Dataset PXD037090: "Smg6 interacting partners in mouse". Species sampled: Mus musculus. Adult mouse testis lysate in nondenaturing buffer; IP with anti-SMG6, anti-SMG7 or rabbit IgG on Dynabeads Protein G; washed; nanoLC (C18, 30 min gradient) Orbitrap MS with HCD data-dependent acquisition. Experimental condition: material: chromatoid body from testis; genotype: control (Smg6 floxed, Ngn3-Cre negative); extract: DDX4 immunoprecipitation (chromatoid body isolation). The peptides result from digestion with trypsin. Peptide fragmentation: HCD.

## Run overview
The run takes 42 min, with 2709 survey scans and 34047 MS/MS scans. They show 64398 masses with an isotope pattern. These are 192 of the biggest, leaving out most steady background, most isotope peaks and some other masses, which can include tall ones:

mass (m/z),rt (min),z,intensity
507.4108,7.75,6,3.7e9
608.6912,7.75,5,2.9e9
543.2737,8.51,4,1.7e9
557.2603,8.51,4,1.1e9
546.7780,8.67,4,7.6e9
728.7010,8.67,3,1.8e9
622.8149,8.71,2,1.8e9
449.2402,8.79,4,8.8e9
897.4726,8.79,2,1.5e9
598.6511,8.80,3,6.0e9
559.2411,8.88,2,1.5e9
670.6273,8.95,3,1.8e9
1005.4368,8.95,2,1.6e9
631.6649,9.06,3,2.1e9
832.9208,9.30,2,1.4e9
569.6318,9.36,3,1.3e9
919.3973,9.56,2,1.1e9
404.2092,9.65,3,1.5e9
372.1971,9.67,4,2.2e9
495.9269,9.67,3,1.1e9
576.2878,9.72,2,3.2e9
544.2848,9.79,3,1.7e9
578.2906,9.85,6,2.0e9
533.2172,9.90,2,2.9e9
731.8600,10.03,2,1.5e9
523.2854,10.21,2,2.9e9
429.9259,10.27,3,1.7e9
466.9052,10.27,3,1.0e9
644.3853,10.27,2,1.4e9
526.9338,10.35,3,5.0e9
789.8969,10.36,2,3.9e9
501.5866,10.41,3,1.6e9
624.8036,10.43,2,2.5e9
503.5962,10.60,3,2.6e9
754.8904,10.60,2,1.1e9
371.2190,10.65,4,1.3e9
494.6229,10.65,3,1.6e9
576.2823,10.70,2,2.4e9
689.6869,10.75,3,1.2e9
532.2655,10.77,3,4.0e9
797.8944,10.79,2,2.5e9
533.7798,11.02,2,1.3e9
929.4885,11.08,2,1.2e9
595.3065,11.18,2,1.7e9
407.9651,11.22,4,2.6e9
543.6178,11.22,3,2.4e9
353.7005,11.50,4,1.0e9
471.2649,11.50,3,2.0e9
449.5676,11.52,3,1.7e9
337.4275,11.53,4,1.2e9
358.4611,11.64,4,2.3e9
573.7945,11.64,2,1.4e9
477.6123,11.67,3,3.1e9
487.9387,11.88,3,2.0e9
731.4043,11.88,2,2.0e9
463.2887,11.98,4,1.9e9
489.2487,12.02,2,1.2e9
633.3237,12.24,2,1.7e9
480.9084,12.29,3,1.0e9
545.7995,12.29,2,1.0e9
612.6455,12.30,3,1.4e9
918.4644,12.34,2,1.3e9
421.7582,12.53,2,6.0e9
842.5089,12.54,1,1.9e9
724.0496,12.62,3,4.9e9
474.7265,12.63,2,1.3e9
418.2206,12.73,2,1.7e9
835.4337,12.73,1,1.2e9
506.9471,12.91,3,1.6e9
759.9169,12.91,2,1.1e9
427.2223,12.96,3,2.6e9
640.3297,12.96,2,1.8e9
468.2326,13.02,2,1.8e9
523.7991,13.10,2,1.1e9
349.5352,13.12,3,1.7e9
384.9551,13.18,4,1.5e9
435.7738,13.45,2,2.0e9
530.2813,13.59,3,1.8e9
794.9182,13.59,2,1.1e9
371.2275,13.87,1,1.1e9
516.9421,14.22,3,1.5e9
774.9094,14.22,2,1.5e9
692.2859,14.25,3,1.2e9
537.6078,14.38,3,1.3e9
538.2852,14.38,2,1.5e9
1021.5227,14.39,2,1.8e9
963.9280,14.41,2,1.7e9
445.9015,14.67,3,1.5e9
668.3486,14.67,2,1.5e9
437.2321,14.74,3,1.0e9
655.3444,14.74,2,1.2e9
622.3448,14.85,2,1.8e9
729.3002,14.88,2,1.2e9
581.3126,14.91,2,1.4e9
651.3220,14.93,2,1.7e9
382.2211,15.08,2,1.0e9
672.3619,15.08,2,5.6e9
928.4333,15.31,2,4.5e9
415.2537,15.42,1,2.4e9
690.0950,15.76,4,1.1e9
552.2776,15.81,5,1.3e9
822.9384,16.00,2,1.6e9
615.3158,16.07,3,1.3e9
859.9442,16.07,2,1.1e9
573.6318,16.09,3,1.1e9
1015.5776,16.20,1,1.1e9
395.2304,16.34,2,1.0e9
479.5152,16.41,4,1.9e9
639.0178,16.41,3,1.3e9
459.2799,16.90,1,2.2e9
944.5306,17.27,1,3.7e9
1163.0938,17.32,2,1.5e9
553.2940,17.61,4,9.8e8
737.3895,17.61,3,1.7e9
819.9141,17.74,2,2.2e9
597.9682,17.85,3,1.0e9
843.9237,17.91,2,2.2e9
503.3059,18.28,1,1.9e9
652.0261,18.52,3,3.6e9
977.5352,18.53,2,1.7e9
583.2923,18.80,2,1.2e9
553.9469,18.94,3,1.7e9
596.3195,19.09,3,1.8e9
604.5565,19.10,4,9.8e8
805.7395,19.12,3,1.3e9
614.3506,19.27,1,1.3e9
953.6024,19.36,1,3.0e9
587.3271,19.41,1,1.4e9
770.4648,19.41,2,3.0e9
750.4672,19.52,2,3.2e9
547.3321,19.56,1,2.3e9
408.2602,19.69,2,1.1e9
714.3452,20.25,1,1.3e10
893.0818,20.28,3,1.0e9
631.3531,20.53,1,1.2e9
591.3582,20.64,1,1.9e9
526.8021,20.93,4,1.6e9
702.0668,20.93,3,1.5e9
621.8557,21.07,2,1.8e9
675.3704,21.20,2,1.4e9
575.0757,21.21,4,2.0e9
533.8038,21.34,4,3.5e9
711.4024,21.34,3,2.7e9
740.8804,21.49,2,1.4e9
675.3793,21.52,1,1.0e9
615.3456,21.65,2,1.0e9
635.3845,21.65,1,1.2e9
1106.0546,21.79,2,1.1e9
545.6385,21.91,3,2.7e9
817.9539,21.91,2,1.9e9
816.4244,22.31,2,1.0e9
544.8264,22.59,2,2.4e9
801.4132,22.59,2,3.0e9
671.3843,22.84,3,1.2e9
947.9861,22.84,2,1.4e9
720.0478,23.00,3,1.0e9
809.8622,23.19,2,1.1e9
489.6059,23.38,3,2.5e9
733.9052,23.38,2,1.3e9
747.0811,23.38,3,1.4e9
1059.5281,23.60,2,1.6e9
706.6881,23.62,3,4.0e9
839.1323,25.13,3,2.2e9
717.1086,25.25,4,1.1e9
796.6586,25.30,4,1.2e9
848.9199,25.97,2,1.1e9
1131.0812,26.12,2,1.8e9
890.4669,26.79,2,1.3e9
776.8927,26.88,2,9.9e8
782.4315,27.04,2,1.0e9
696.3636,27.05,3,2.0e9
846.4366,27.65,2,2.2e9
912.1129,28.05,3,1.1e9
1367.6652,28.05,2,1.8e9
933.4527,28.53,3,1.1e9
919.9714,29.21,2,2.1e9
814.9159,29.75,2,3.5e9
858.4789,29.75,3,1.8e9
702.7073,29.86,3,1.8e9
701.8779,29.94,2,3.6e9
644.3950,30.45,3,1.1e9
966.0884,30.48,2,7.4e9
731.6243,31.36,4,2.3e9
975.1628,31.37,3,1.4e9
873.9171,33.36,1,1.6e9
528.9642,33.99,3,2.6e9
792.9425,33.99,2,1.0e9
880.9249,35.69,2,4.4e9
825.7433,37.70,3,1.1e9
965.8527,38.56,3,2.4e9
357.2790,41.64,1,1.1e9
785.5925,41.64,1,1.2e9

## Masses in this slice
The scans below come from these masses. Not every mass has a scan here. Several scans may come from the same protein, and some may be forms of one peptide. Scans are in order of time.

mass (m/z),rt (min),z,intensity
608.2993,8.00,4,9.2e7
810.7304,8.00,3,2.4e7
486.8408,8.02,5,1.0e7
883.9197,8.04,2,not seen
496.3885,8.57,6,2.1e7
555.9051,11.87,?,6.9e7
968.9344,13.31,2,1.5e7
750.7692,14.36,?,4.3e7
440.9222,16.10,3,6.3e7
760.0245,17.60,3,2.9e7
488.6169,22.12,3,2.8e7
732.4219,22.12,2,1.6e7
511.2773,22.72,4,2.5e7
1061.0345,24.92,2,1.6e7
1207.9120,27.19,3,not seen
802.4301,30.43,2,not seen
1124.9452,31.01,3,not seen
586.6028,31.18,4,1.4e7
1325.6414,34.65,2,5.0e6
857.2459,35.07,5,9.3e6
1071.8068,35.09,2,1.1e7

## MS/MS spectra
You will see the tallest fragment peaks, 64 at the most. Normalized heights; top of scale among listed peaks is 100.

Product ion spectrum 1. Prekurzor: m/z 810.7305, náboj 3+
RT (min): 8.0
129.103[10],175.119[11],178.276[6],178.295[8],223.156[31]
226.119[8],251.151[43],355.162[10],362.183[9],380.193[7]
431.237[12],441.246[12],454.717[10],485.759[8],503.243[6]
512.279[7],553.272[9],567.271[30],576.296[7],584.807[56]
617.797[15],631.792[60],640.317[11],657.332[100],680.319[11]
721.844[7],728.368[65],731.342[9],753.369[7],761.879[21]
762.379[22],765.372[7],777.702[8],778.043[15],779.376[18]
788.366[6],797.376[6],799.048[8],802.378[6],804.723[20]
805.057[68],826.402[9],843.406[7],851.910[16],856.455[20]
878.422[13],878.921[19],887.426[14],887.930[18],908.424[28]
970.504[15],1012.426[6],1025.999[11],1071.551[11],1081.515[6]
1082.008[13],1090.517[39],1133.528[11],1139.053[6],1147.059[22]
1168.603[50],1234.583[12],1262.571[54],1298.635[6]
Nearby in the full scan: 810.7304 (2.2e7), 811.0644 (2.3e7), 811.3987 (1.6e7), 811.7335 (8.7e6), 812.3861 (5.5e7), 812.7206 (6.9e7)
First choice: HLEQRDEPQEPTNKAPEQQR
Confidence in the match: 99%
Interpreted peaks: y5 (657.332) | precursor-NH3+++ (805.057) | y6 (728.368) | b10++ (631.792) | y10++ (584.807) | b10 (1262.571) | y10 (1168.603) | b2 (251.151) | y18++ (1090.517) | a2 (223.156) | b9++ (567.271) | b7 (908.424) | y19++ (1147.059) | y13++ isotope (762.379) | y13++ (761.879) | precursor-H2O+++ (804.723) | y7 (856.455) | b15-NH3++ (878.921) | b6 (779.376) | b15++ isotope (887.930) | b14++ (851.910) | y8 (970.504) | b15++ (887.426) | b15-H2O++ (878.422) | y18-NH3++ (1082.008) | int PTNK (441.246) | y3 (431.237) | a10 (1234.583) | y9 (1071.551) | b9 (1133.528) | y17++ (1025.999) | y1 (175.119) | b11++ (680.319) | b7++ (454.717) | int EPQ (355.162) | y14++ (826.402) | b3-H2O (362.183) | int PQ (226.119) | y8++ (485.759) | y13-NH3++ (753.369) | b14-NH3++ (843.406) | b3 (380.193) | int PTNKA (512.279) | y10-NH3++ (576.296) | b12-H2O++ (721.844) | y18-H2O++ (1081.515) | b8++ (503.243)

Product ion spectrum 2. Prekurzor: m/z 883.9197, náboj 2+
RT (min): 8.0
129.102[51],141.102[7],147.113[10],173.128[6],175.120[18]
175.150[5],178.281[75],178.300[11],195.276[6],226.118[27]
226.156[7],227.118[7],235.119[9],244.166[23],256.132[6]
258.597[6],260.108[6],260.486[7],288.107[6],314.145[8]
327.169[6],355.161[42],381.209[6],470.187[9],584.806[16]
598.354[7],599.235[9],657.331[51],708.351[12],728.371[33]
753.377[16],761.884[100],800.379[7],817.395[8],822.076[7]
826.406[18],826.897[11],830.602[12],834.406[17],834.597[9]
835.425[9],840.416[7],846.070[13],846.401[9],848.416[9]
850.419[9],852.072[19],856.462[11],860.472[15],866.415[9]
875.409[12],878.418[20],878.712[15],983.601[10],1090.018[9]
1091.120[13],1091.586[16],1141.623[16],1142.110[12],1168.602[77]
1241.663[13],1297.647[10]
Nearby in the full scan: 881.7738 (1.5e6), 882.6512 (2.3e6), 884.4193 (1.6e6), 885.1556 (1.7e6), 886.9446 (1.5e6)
Against scan 1, this peptide measures about 663.34 Da lighter. The peaks in common include scan 1's y1, y5, y6, y7, y10, y10++, y13++ and y14++. Shifted by that mass: that scan's b9 to 470.187 (b4 here), b10 to 599.235 (b5 here).
First choice: DEPQEPTNKAPEQQR
Confidence in the match: 99%
Interpreted peaks: y13++ (761.884) | y10 (1168.602) | y5 (657.331) | int EPQ (355.161) | y6 (728.371) | y14++ (826.406) | y1 (175.120) | y10++ (584.806) | y13-NH3++ (753.377) | precursor-NH3++ (875.409) | y7 (856.462) | y11 (1297.647) | b5 (599.235) | b4 (470.187) | y14-H2O++ (817.395)

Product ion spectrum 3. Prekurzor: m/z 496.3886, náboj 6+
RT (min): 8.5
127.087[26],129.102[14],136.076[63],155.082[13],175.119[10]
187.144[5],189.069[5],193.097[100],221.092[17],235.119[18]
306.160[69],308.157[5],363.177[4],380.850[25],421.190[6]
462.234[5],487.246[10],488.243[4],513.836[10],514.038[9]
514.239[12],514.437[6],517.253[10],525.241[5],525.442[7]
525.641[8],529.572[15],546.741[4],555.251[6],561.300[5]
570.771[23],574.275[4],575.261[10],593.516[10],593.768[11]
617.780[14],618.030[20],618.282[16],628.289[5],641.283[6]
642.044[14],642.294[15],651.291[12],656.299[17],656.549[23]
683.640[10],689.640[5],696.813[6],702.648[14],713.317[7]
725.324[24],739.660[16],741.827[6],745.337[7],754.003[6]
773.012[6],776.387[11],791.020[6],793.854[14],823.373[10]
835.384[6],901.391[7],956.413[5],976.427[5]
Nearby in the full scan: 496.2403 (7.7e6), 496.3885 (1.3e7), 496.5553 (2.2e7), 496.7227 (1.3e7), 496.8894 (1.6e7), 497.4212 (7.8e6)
First choice: GYMGPPHQGPPMHHGHDNRGPASHDMR
Confidence in the match: 99%
Interpreted peaks: a2 (193.097) | y2 (306.160) | Imm-Y (136.076) | int GP-CO (127.087) | y10+++ (380.850) | y13++ (725.324) | y10++ (570.771) | int PH (235.119) | b2 (221.092) | y14+++ (529.572) | y19+++ (702.648) | y14++ (793.854) | int GP (155.082) | y17+++ (651.291) | y15+++ (575.261) | int PPHQG (517.253) | y1 (175.119) | y18+++ (683.640) | y22+++ (823.373) | y20+++ (745.337) | y21+++ (791.020) | y3 (421.190) | y12++ (696.813) | y11++ (628.289) | int MG (189.069) | y17++ (976.427) | int PHQ (363.177)

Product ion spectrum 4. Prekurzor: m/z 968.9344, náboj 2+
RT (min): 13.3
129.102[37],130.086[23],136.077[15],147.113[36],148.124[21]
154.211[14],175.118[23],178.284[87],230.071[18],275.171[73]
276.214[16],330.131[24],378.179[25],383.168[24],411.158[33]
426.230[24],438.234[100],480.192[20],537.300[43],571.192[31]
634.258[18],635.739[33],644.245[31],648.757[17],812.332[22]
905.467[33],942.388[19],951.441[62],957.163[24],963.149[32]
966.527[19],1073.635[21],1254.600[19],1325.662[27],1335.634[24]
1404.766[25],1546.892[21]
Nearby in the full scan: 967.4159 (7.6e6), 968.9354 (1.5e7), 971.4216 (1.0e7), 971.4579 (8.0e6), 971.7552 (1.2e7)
First choice: DGTHC[+57.0215]LQC[+57.0215]NNSLVYGAK
Confidence in the match: 99%
Interpreted peaks: y4 (438.234) | y3 (275.171) | y5 (537.300) | y1-H2O (129.102) | y1 (147.113) | b4 (411.158) | b5 (571.192) | b11++ (644.245) | a4 (383.168) | y8++ (426.230) | y1-NH3 (130.086) | b7 (812.332) | Imm-Y (136.077)

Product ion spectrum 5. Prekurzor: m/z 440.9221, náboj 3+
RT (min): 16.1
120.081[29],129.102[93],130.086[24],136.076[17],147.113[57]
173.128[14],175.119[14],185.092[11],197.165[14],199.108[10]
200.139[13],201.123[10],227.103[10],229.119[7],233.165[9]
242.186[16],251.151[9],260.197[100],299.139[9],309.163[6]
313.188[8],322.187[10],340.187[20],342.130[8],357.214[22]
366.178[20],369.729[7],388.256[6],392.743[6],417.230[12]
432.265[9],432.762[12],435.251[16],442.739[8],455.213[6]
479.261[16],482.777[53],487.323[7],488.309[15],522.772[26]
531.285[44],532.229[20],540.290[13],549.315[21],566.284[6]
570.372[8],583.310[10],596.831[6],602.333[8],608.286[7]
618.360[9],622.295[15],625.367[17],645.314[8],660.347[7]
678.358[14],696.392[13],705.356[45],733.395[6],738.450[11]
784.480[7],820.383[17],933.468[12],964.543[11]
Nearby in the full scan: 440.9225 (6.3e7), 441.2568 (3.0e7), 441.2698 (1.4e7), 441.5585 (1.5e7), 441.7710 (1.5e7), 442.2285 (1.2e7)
First choice: KLDPELHLDIK
Confidence in the match: 99%
Interpreted peaks: y2 (260.197) | y1-H2O (129.102) | y1 (147.113) | y8++ (482.777) | int PELHLD (705.356) | b9++ (531.285) | b9-NH3++ (522.772) | y1-NH3 (130.086) | b3 (357.214) | b3-NH3 (340.187) | int HLD (366.178) | y5 (625.367) | precursor-NH3+++ (435.251) | int LHLD (479.261) | b2 (242.186) | y4 (488.309) | y9++ (540.290) | b6 (696.392) | b7++ (417.230) | y6 (738.450) | y8 (964.543) | int PE-CO (199.108) | int PE (227.103) | int LD-CO (201.123) | y8+++ (322.187) | b5 (583.310) | int LH (251.151) | y5++ (313.188) | int DPE (342.130) | y6++ (369.729) | int LD (229.119) | int LDPE (455.213) | y10++ (596.831) | b5-NH3 (566.284)

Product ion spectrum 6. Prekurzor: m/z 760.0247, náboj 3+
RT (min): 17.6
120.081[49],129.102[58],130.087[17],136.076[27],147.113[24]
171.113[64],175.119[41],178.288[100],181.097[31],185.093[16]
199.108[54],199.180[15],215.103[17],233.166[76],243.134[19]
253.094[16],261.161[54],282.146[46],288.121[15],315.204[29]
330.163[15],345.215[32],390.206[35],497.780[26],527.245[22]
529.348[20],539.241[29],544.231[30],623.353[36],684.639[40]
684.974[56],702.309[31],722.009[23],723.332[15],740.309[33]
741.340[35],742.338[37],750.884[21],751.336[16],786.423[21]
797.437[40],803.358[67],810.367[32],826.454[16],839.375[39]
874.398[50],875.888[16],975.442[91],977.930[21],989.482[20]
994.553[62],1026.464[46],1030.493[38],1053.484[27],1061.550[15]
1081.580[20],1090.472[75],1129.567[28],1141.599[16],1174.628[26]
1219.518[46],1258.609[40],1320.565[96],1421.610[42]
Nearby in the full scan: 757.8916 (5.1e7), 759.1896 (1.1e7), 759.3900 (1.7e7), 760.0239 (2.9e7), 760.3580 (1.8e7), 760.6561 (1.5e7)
First choice: IIPGFMC[+57.0215]QGGDFTRHNGTGGR
Confidence in the match: 90%
Interpreted peaks: y19+++ isotope (684.974) | Imm-F (120.081) | y19++ (1026.464) | y1 (175.119) | y19+++ (684.639) | y4 (390.206) | y15++ (810.367) | y18++ (977.930) | y16++ (875.888) | a2 (199.180)

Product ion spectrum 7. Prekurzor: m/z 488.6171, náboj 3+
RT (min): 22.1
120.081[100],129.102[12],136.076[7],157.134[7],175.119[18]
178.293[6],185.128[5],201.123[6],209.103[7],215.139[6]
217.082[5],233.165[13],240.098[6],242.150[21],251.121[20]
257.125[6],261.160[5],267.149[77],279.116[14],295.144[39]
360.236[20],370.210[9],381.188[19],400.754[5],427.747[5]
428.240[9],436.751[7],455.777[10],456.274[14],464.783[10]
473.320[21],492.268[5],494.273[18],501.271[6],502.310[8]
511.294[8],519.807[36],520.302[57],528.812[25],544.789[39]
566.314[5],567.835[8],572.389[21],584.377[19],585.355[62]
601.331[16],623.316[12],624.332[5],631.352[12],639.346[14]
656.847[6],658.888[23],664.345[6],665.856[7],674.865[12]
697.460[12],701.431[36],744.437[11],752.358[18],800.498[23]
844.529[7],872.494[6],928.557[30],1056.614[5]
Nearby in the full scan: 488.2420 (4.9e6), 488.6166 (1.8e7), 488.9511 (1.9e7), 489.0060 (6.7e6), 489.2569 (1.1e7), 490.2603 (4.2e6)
First choice: FFIQQVEVLGKR
Confidence in the match: 99%
Interpreted peaks: Imm-F (120.081) | a2 (267.149) | y10++ (585.355) | y9-NH3++ (520.302) | b2 (295.144) | y6 (701.431) | y9-H2O++ (519.807) | y8 (928.557) | y9++ (528.812) | y11++ (658.888) | y7 (800.498) | y4 (473.320) | y5 (572.389) | int IQ (242.150) | y3 (360.236) | y1 (175.119) | y8-NH3++ (456.274) | int FI-CO (233.165) | y8-H2O++ (455.777) | y8++ (464.783) | int IQQ (370.210) | b5 (664.345) | int QQ (257.125) | y7++ (400.754) | int FI (261.160) | y9 (1056.614)

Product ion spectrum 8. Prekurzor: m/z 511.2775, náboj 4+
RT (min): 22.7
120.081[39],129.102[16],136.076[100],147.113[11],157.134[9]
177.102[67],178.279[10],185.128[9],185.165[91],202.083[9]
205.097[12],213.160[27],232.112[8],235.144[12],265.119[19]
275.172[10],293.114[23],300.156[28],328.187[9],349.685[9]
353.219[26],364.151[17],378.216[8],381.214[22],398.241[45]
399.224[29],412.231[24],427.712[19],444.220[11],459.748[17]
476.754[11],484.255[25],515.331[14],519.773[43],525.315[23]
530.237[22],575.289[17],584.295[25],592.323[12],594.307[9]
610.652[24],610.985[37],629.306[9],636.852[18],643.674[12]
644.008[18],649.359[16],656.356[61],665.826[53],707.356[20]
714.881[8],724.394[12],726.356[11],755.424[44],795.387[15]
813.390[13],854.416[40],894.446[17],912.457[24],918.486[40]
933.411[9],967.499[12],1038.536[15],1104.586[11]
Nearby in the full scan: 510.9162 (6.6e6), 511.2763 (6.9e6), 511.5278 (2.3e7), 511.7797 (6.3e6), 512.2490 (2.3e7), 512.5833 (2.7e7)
First choice: IVGSTHFPVSVYVMLHQK
Confidence in the match: 99%
Interpreted peaks: Imm-Y (136.076) | a2 (185.165) | y5 (656.356) | y6 (755.424) | y7 (918.486) | Imm-F (120.081) | y16+++ isotope (610.985) | b2 (213.160) | y3 (412.231) | y16+++ (610.652) | y4 (525.315) | y17+++ isotope (644.008) | y7++ (459.748) | y1-H2O (129.102) | y17+++ (643.674) | y12++ (724.394) | y9 (1104.586) | y1 (147.113) | y2 (275.172) | y6++ (378.216)
Further peaks fit a co-eluting peptide: GFYEALFDGHPPGK, 3+, precursor 512.25. Ions: b2 (205.097) | y4 (398.241) | y6 (592.323) | y8 (854.416) | y9 (967.499) | y10 (1038.536)

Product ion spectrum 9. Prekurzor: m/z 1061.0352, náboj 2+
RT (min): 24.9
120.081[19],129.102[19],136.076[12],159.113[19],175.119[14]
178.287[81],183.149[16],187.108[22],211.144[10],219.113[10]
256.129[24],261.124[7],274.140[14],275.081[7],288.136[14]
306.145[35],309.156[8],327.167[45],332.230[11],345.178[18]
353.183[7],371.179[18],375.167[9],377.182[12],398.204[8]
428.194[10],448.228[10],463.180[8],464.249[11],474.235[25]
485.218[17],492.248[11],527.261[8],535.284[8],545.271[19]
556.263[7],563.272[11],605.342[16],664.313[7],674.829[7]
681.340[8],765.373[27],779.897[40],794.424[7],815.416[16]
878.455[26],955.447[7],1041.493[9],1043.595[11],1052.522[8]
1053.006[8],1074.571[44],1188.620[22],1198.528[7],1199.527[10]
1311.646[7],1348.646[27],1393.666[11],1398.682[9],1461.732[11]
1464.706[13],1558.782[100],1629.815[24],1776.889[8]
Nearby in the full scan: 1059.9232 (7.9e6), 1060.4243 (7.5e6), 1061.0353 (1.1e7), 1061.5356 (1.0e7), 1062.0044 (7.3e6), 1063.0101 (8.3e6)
First choice: SVSAFAPIC[+57.0215]NPVLC[+57.0215]SWGKK
Confidence in the match: 99%
Interpreted peaks: y13 (1558.782) | b4-H2O (327.167) | y9 (1074.571) | y13++ (779.897) | int SAF (306.145) | y6 (765.373) | y11 (1348.646) | y7 (878.455) | b5-H2O (474.235) | b3-H2O (256.129) | y14 (1629.815) | y10 (1188.620) | b2 (187.108) | y1-H2O (129.102) | a2 (159.113) | b6-H2O (545.271) | Imm-F (120.081) | b4 (345.178) | int PIC[+57.0215]N (485.218) | y5 (605.342) | y14++ (815.416) | int PI-CO (183.149) | b3 (274.140) | int SAF-H2O (288.136) | int SAFA (377.182) | a5 (464.249) | b5 (492.248) | y3 (332.230) | y12 (1461.732) | int PI (211.144) | int AF (219.113) | y15 (1776.889) | int PIC[+57.0215]NPV (681.340) | precursor-NH3++ (1052.522) | int C[+57.0215]N (275.081) | y11++ (674.829)

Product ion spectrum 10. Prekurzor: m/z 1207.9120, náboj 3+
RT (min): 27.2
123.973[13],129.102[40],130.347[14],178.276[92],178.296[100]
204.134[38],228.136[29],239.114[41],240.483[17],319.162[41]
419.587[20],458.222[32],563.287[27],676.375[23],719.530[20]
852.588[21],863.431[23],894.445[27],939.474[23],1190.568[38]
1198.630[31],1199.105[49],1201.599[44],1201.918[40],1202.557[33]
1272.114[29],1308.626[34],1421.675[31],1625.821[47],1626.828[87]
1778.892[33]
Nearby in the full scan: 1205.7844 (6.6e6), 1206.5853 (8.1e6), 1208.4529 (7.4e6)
First choice: HTGPGILSMANAGPNTN[+0.9840]GSQFFIC[+57.0215]TAKTEWLDGK
Confidence in the match: 30%
Other possibilities: HTGPGILSMANAGPNTNGSQFFIC[+57.0215]TAKTEWLDGK with an M+1 precursor (confidence 15%); HTGPGILSMANAGPN[+0.9840]TNGSQFFIC[+57.0215]TAKTEWLDGK (confidence 5%); HTGPGILSMAN[+0.9840]AGPNTNGSQFFIC[+57.0215]TAKTEWLDGK (confidence 5%)
The extra dalton could be deamidation or an isotope peak.
Interpreted peaks for the first candidate: b2 (239.114) | y3 (319.162) | precursor-H2O+++ (1201.918) | y1-H2O (129.102) | y2 (204.134) | b13-NH3 (1190.568) | y11 (1308.626) | y23++ (1272.114) | b9 (894.445) | b6 (563.287) | b7 (676.375)

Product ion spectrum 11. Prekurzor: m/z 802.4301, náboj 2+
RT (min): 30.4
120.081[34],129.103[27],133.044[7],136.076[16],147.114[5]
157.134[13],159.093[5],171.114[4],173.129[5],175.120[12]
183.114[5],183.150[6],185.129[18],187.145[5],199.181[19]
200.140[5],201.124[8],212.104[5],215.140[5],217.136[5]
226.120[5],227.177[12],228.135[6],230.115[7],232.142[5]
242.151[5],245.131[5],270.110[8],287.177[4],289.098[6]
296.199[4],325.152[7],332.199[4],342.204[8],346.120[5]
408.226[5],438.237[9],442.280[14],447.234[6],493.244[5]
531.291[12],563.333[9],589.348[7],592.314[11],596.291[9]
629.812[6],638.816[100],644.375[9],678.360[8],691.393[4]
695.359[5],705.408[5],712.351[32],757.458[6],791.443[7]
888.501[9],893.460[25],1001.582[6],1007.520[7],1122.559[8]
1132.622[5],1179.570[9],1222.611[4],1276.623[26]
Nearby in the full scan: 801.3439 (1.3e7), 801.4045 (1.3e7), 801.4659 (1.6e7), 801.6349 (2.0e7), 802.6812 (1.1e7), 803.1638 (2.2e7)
First choice: no confident match
A peptide near this m/z would explain some peaks: NAC[+57.0215]QMLMILGLEGR, 2+, precursor 803.40. Ions: y1 (175.120) | y2 (232.142) | b3 (346.120) | y5 (531.291) | y6 (644.375) | y7 (757.458) | y8 (888.501) | y9 (1001.582) | y10 (1132.622)

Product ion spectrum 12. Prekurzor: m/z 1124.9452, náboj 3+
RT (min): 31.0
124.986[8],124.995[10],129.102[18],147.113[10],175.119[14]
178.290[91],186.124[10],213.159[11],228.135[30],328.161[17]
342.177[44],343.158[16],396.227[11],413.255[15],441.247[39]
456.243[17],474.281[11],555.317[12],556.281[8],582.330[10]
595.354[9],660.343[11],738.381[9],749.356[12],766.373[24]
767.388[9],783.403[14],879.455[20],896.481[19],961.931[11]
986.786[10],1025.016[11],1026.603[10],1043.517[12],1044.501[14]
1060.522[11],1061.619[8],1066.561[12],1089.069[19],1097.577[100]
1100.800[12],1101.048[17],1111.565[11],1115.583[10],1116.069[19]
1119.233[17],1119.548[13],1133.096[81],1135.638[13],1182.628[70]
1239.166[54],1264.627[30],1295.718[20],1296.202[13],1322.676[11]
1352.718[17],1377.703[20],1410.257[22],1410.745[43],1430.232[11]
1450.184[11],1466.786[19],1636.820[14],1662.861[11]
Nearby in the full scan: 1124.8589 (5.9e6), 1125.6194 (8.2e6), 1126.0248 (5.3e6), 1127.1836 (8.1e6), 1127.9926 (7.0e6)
First choice: INNVIDNLIVAPGTFEVQIEEVRQVGSYKK
Confidence in the match: 90%
Interpreted peaks: y19++ (1097.577) | y20++ (1133.096) | y21++ (1182.628) | y22++ (1239.166) | b3 (342.177) | b4 (441.247) | b2 (228.135) | b7-NH3 (766.373) | y25++ (1410.257) | y23++ (1295.718) | b8-NH3 (879.455) | y19-NH3++ (1089.069) | b8 (896.481) | y26++ (1466.786) | y1-H2O (129.102) | y24++ (1352.718) | int NNV (328.161) | int IDNL (456.243) | b7 (783.403) | int VI (213.159) | y7-H2O++ (396.227) | y8-H2O++ (474.281) | y5 (582.330) | y1 (147.113)

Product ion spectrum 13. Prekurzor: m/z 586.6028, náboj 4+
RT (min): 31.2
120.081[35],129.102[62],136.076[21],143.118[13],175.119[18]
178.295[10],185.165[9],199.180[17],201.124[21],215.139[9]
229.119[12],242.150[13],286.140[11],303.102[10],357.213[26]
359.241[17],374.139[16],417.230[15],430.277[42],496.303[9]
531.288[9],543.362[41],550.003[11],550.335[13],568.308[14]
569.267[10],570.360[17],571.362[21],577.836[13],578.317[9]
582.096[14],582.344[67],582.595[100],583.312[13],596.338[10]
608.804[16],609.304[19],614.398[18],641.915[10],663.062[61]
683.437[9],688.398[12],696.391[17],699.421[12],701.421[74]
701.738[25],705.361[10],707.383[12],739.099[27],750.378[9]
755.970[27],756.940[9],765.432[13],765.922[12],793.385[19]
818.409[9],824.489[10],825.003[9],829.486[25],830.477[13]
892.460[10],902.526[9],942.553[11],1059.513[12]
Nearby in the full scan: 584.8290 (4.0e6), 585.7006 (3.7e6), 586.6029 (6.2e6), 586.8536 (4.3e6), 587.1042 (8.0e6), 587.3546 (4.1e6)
Against scan 5, this peptide measures about 1022.64 Da heavier. The peaks in common include that scan's b3, b5, b6, b7++ and b9++. Shifted by that mass, divided by the ion's charge: scan 5's y8+++ to 663.062 (y18+++ here).
First choice: KLDPELHLDIKVLQSALAAIR
Confidence in the match: 90%
Interpreted peaks: precursor-NH3++++ isotope (582.595) | precursor-NH3++++ (582.344) | y18+++ (663.062) | y4 (430.277) | y5 (543.362) | y20+++ (739.099) | y14++ (755.970) | b3 (357.213) | y8 (829.486) | int LD-CO (201.124) | y6 (614.398) | y1 (175.119) | y3 (359.241) | b6 (696.391) | b7++ (417.230) | precursor-H2O++++ (582.096) | y15+++ isotope (550.335) | b5 (583.312) | int LQ (242.150) | y13++ (699.421) | int LD (229.119) | y15+++ (550.003) | int PELHLD (705.361) | y12++ (641.915) | b9++ (531.288)

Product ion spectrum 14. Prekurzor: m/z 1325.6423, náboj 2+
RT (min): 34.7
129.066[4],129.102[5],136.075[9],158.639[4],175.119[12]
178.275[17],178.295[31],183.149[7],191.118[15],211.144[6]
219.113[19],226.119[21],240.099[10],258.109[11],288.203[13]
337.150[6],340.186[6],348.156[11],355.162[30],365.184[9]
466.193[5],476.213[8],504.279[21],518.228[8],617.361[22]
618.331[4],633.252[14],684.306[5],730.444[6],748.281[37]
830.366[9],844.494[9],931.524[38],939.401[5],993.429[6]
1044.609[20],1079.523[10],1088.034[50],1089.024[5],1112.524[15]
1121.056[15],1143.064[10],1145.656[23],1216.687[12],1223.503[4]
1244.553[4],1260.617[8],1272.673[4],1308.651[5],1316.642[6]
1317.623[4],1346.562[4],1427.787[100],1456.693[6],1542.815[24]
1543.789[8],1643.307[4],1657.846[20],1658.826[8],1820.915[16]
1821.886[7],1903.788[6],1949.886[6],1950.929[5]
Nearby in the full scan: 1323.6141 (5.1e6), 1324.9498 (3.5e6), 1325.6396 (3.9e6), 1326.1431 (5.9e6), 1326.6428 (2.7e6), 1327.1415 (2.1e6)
First choice: AFEQPQEYDDPNATISNILSELR
Confidence in the match: 90%
Interpreted peaks: y13 (1427.787) | y19++ (1088.034) | y8 (931.524) | int PQEYDD (748.281) | int EQP (355.162) | y14 (1542.815) | y10 (1145.656) | y5 (617.361) | y4 (504.279) | int QP (226.119) | y15 (1657.846) | y9 (1044.609) | b2 (219.113) | y16 (1820.915) | a2 (191.118) | int PQEYD (633.252) | y2 (288.203) | y11 (1216.687) | y1 (175.119) | int EQ (258.109) | b3 (348.156) | int EQ-H2O (240.099) | y19-NH3++ (1079.523) | y20-H2O++ (1143.064) | y7 (844.494) | b7 (830.366) | Imm-Y (136.075) | b4 (476.213) | int PQEY (518.228) | y6 (730.444) | b8 (993.429) | precursor-H2O++ (1316.642) | int EQP-H2O (337.150) | b17-NH3 (1903.788) | b6-NH3 (684.306) | b10 (1223.503)

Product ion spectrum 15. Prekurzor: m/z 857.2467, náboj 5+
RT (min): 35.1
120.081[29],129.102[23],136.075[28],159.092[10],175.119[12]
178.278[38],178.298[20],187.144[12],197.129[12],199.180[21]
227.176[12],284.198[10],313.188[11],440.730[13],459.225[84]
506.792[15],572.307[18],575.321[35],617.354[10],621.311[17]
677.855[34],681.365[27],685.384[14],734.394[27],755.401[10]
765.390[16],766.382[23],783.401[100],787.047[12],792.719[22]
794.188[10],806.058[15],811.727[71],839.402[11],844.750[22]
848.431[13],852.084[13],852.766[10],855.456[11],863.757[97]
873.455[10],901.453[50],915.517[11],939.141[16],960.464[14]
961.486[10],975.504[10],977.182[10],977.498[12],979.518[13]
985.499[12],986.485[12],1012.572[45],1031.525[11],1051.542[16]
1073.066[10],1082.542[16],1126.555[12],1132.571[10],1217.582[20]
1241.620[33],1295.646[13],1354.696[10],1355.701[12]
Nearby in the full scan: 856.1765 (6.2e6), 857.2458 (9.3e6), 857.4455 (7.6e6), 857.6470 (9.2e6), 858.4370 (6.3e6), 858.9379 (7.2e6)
First choice: QALQGDAVPVFDLLILGVGPDGHTC[+57.0215]SLFPDHPLLQEREK
Confidence in the match: 90%
Interpreted peaks: b8 (783.401) | y23+++ (863.757) | int PVFD (459.225) | y21+++ (811.727) | y24+++ (901.453) | y8 (1012.572) | y9++ (575.321) | b12 (1241.620) | Imm-F (120.081) | y11++ (681.365) | b8-NH3 (766.382) | y1-H2O (129.102) | y22+++ (844.750) | y20+++ (792.719) | int LL-CO (199.180) | int PVFDL (572.307) | y18++ (1082.542) | b8-H2O (765.390) | y25+++ (939.141) | y8++ (506.792) | b10 (979.518) | y16++ (985.499) | int VP (197.129) | b13 isotope (1355.701) | int LL (227.176) | y7 (915.517) | b3 (313.188) | int ILG (284.198) | a8 (755.401) | b13 (1354.696)

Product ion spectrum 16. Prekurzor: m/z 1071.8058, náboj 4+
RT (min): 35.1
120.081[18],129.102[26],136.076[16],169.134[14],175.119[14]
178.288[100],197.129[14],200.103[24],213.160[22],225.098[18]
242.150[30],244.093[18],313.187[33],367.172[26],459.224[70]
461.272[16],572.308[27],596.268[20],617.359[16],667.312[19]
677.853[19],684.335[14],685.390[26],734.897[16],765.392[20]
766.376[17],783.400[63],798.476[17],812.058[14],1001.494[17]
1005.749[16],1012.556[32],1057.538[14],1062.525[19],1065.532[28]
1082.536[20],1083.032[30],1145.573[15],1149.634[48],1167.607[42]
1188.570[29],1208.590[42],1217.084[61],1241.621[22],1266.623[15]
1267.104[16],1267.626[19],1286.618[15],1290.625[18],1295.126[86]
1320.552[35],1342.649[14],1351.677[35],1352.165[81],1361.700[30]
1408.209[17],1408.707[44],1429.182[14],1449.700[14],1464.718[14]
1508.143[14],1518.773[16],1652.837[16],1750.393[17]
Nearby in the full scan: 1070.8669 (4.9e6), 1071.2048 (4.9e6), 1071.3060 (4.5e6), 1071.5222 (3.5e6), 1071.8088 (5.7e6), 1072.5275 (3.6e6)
First choice: QALQGDAVPVFDLLILGVGPDGHTC[+57.0215]SLFPDHPLLQEREK with an M+2 precursor
Confidence in the match: 90%
Interpreted peaks: y23++ (1295.126) | int PVFD (459.224) | b8 (783.400) | y21++ (1217.084) | y9 (1149.634) | y25++ isotope (1408.707) | y21-NH3++ (1208.590) | y24++ (1351.677) | b3 (313.187) | y11 (1361.700) | y18++ isotope (1083.032) | y20++ (1188.570) | int PVFDL (572.308) | int PVFDLL (685.390) | y1-H2O (129.102) | b2 (200.103) | b12 (1241.621) | y18++ (1082.536) | b6-NH3 (596.268) | b8-H2O (765.392) | b7-NH3 (667.312) | Imm-F (120.081) | int GDA (244.093) | y25++ (1408.209) | y31++ (1750.393) | b8-NH3 (766.376) | y23-NH3++ (1286.618) | y22++ (1266.623) | b7 (684.335) | y24-H2O++ (1342.649)

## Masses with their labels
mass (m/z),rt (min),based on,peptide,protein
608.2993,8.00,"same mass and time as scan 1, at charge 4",HLEQRDEPQEPTNKAPEQQR,Tpr
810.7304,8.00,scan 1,HLEQRDEPQEPTNKAPEQQR,Tpr
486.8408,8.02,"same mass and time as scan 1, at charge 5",HLEQRDEPQEPTNKAPEQQR,Tpr
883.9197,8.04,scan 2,DEPQEPTNKAPEQQR,Tpr
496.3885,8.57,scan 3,GYMGPPHQGPPMHHGHDNRGPASHDMR,Cstf2t
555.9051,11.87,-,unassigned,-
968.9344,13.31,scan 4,DGTHC[+57.0215]LQC[+57.0215]NNSLVYGAK,Zpbp
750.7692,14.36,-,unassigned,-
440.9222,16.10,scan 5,KLDPELHLDIK,Ilf2
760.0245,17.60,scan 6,IIPGFMC[+57.0215]QGGDFTRHNGTGGR,Ppia
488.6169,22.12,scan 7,FFIQQVEVLGKR,Zpbp
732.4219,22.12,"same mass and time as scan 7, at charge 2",FFIQQVEVLGKR,Zpbp
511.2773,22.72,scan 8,IVGSTHFPVSVYVMLHQK,Zpbp
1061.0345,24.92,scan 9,SVSAFAPIC[+57.0215]NPVLC[+57.0215]SWGKK,Esd
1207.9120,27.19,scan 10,HTGPGILSMANAGPNTN[+0.9840]GSQFFIC[+57.0215]TAKTEWLDGK (only a guess),"Ppia, if the peptide is right"
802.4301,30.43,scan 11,unassigned,-
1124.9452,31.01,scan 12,INNVIDNLIVAPGTFEVQIEEVRQVGSYKK,Ilf2
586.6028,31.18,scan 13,KLDPELHLDIKVLQSALAAIR,Ilf2
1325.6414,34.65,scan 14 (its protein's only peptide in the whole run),AFEQPQEYDDPNATISNILSELR,Ift57 (rests on one peptide)
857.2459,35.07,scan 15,QALQGDAVPVFDLLILGVGPDGHTC[+57.0215]SLFPDHPLLQEREK,Pgls
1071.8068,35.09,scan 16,QALQGDAVPVFDLLILGVGPDGHTC[+57.0215]SLFPDHPLLQEREK with an M+2 precursor,Pgls

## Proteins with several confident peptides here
- Scans 1 and 2: 2 peptides of Nucleoprotein TPR (Tpr, F6ZDS4). These scans cover residues 1694-1713 of its 2431 residues.
- Scans 4, 7 and 8: 3 peptides of Zona pellucida-binding protein 1 (Zpbp, Q62522). These scans cover residues 62-79, 268-279 and 331-347 of its 350 residues.
- Scans 5, 12 and 13: 3 peptides of Interleukin enhancer-binding factor 2 (Ilf2, Q9CXY6). These scans cover residues 81-110 and 186-206 of its 390 residues.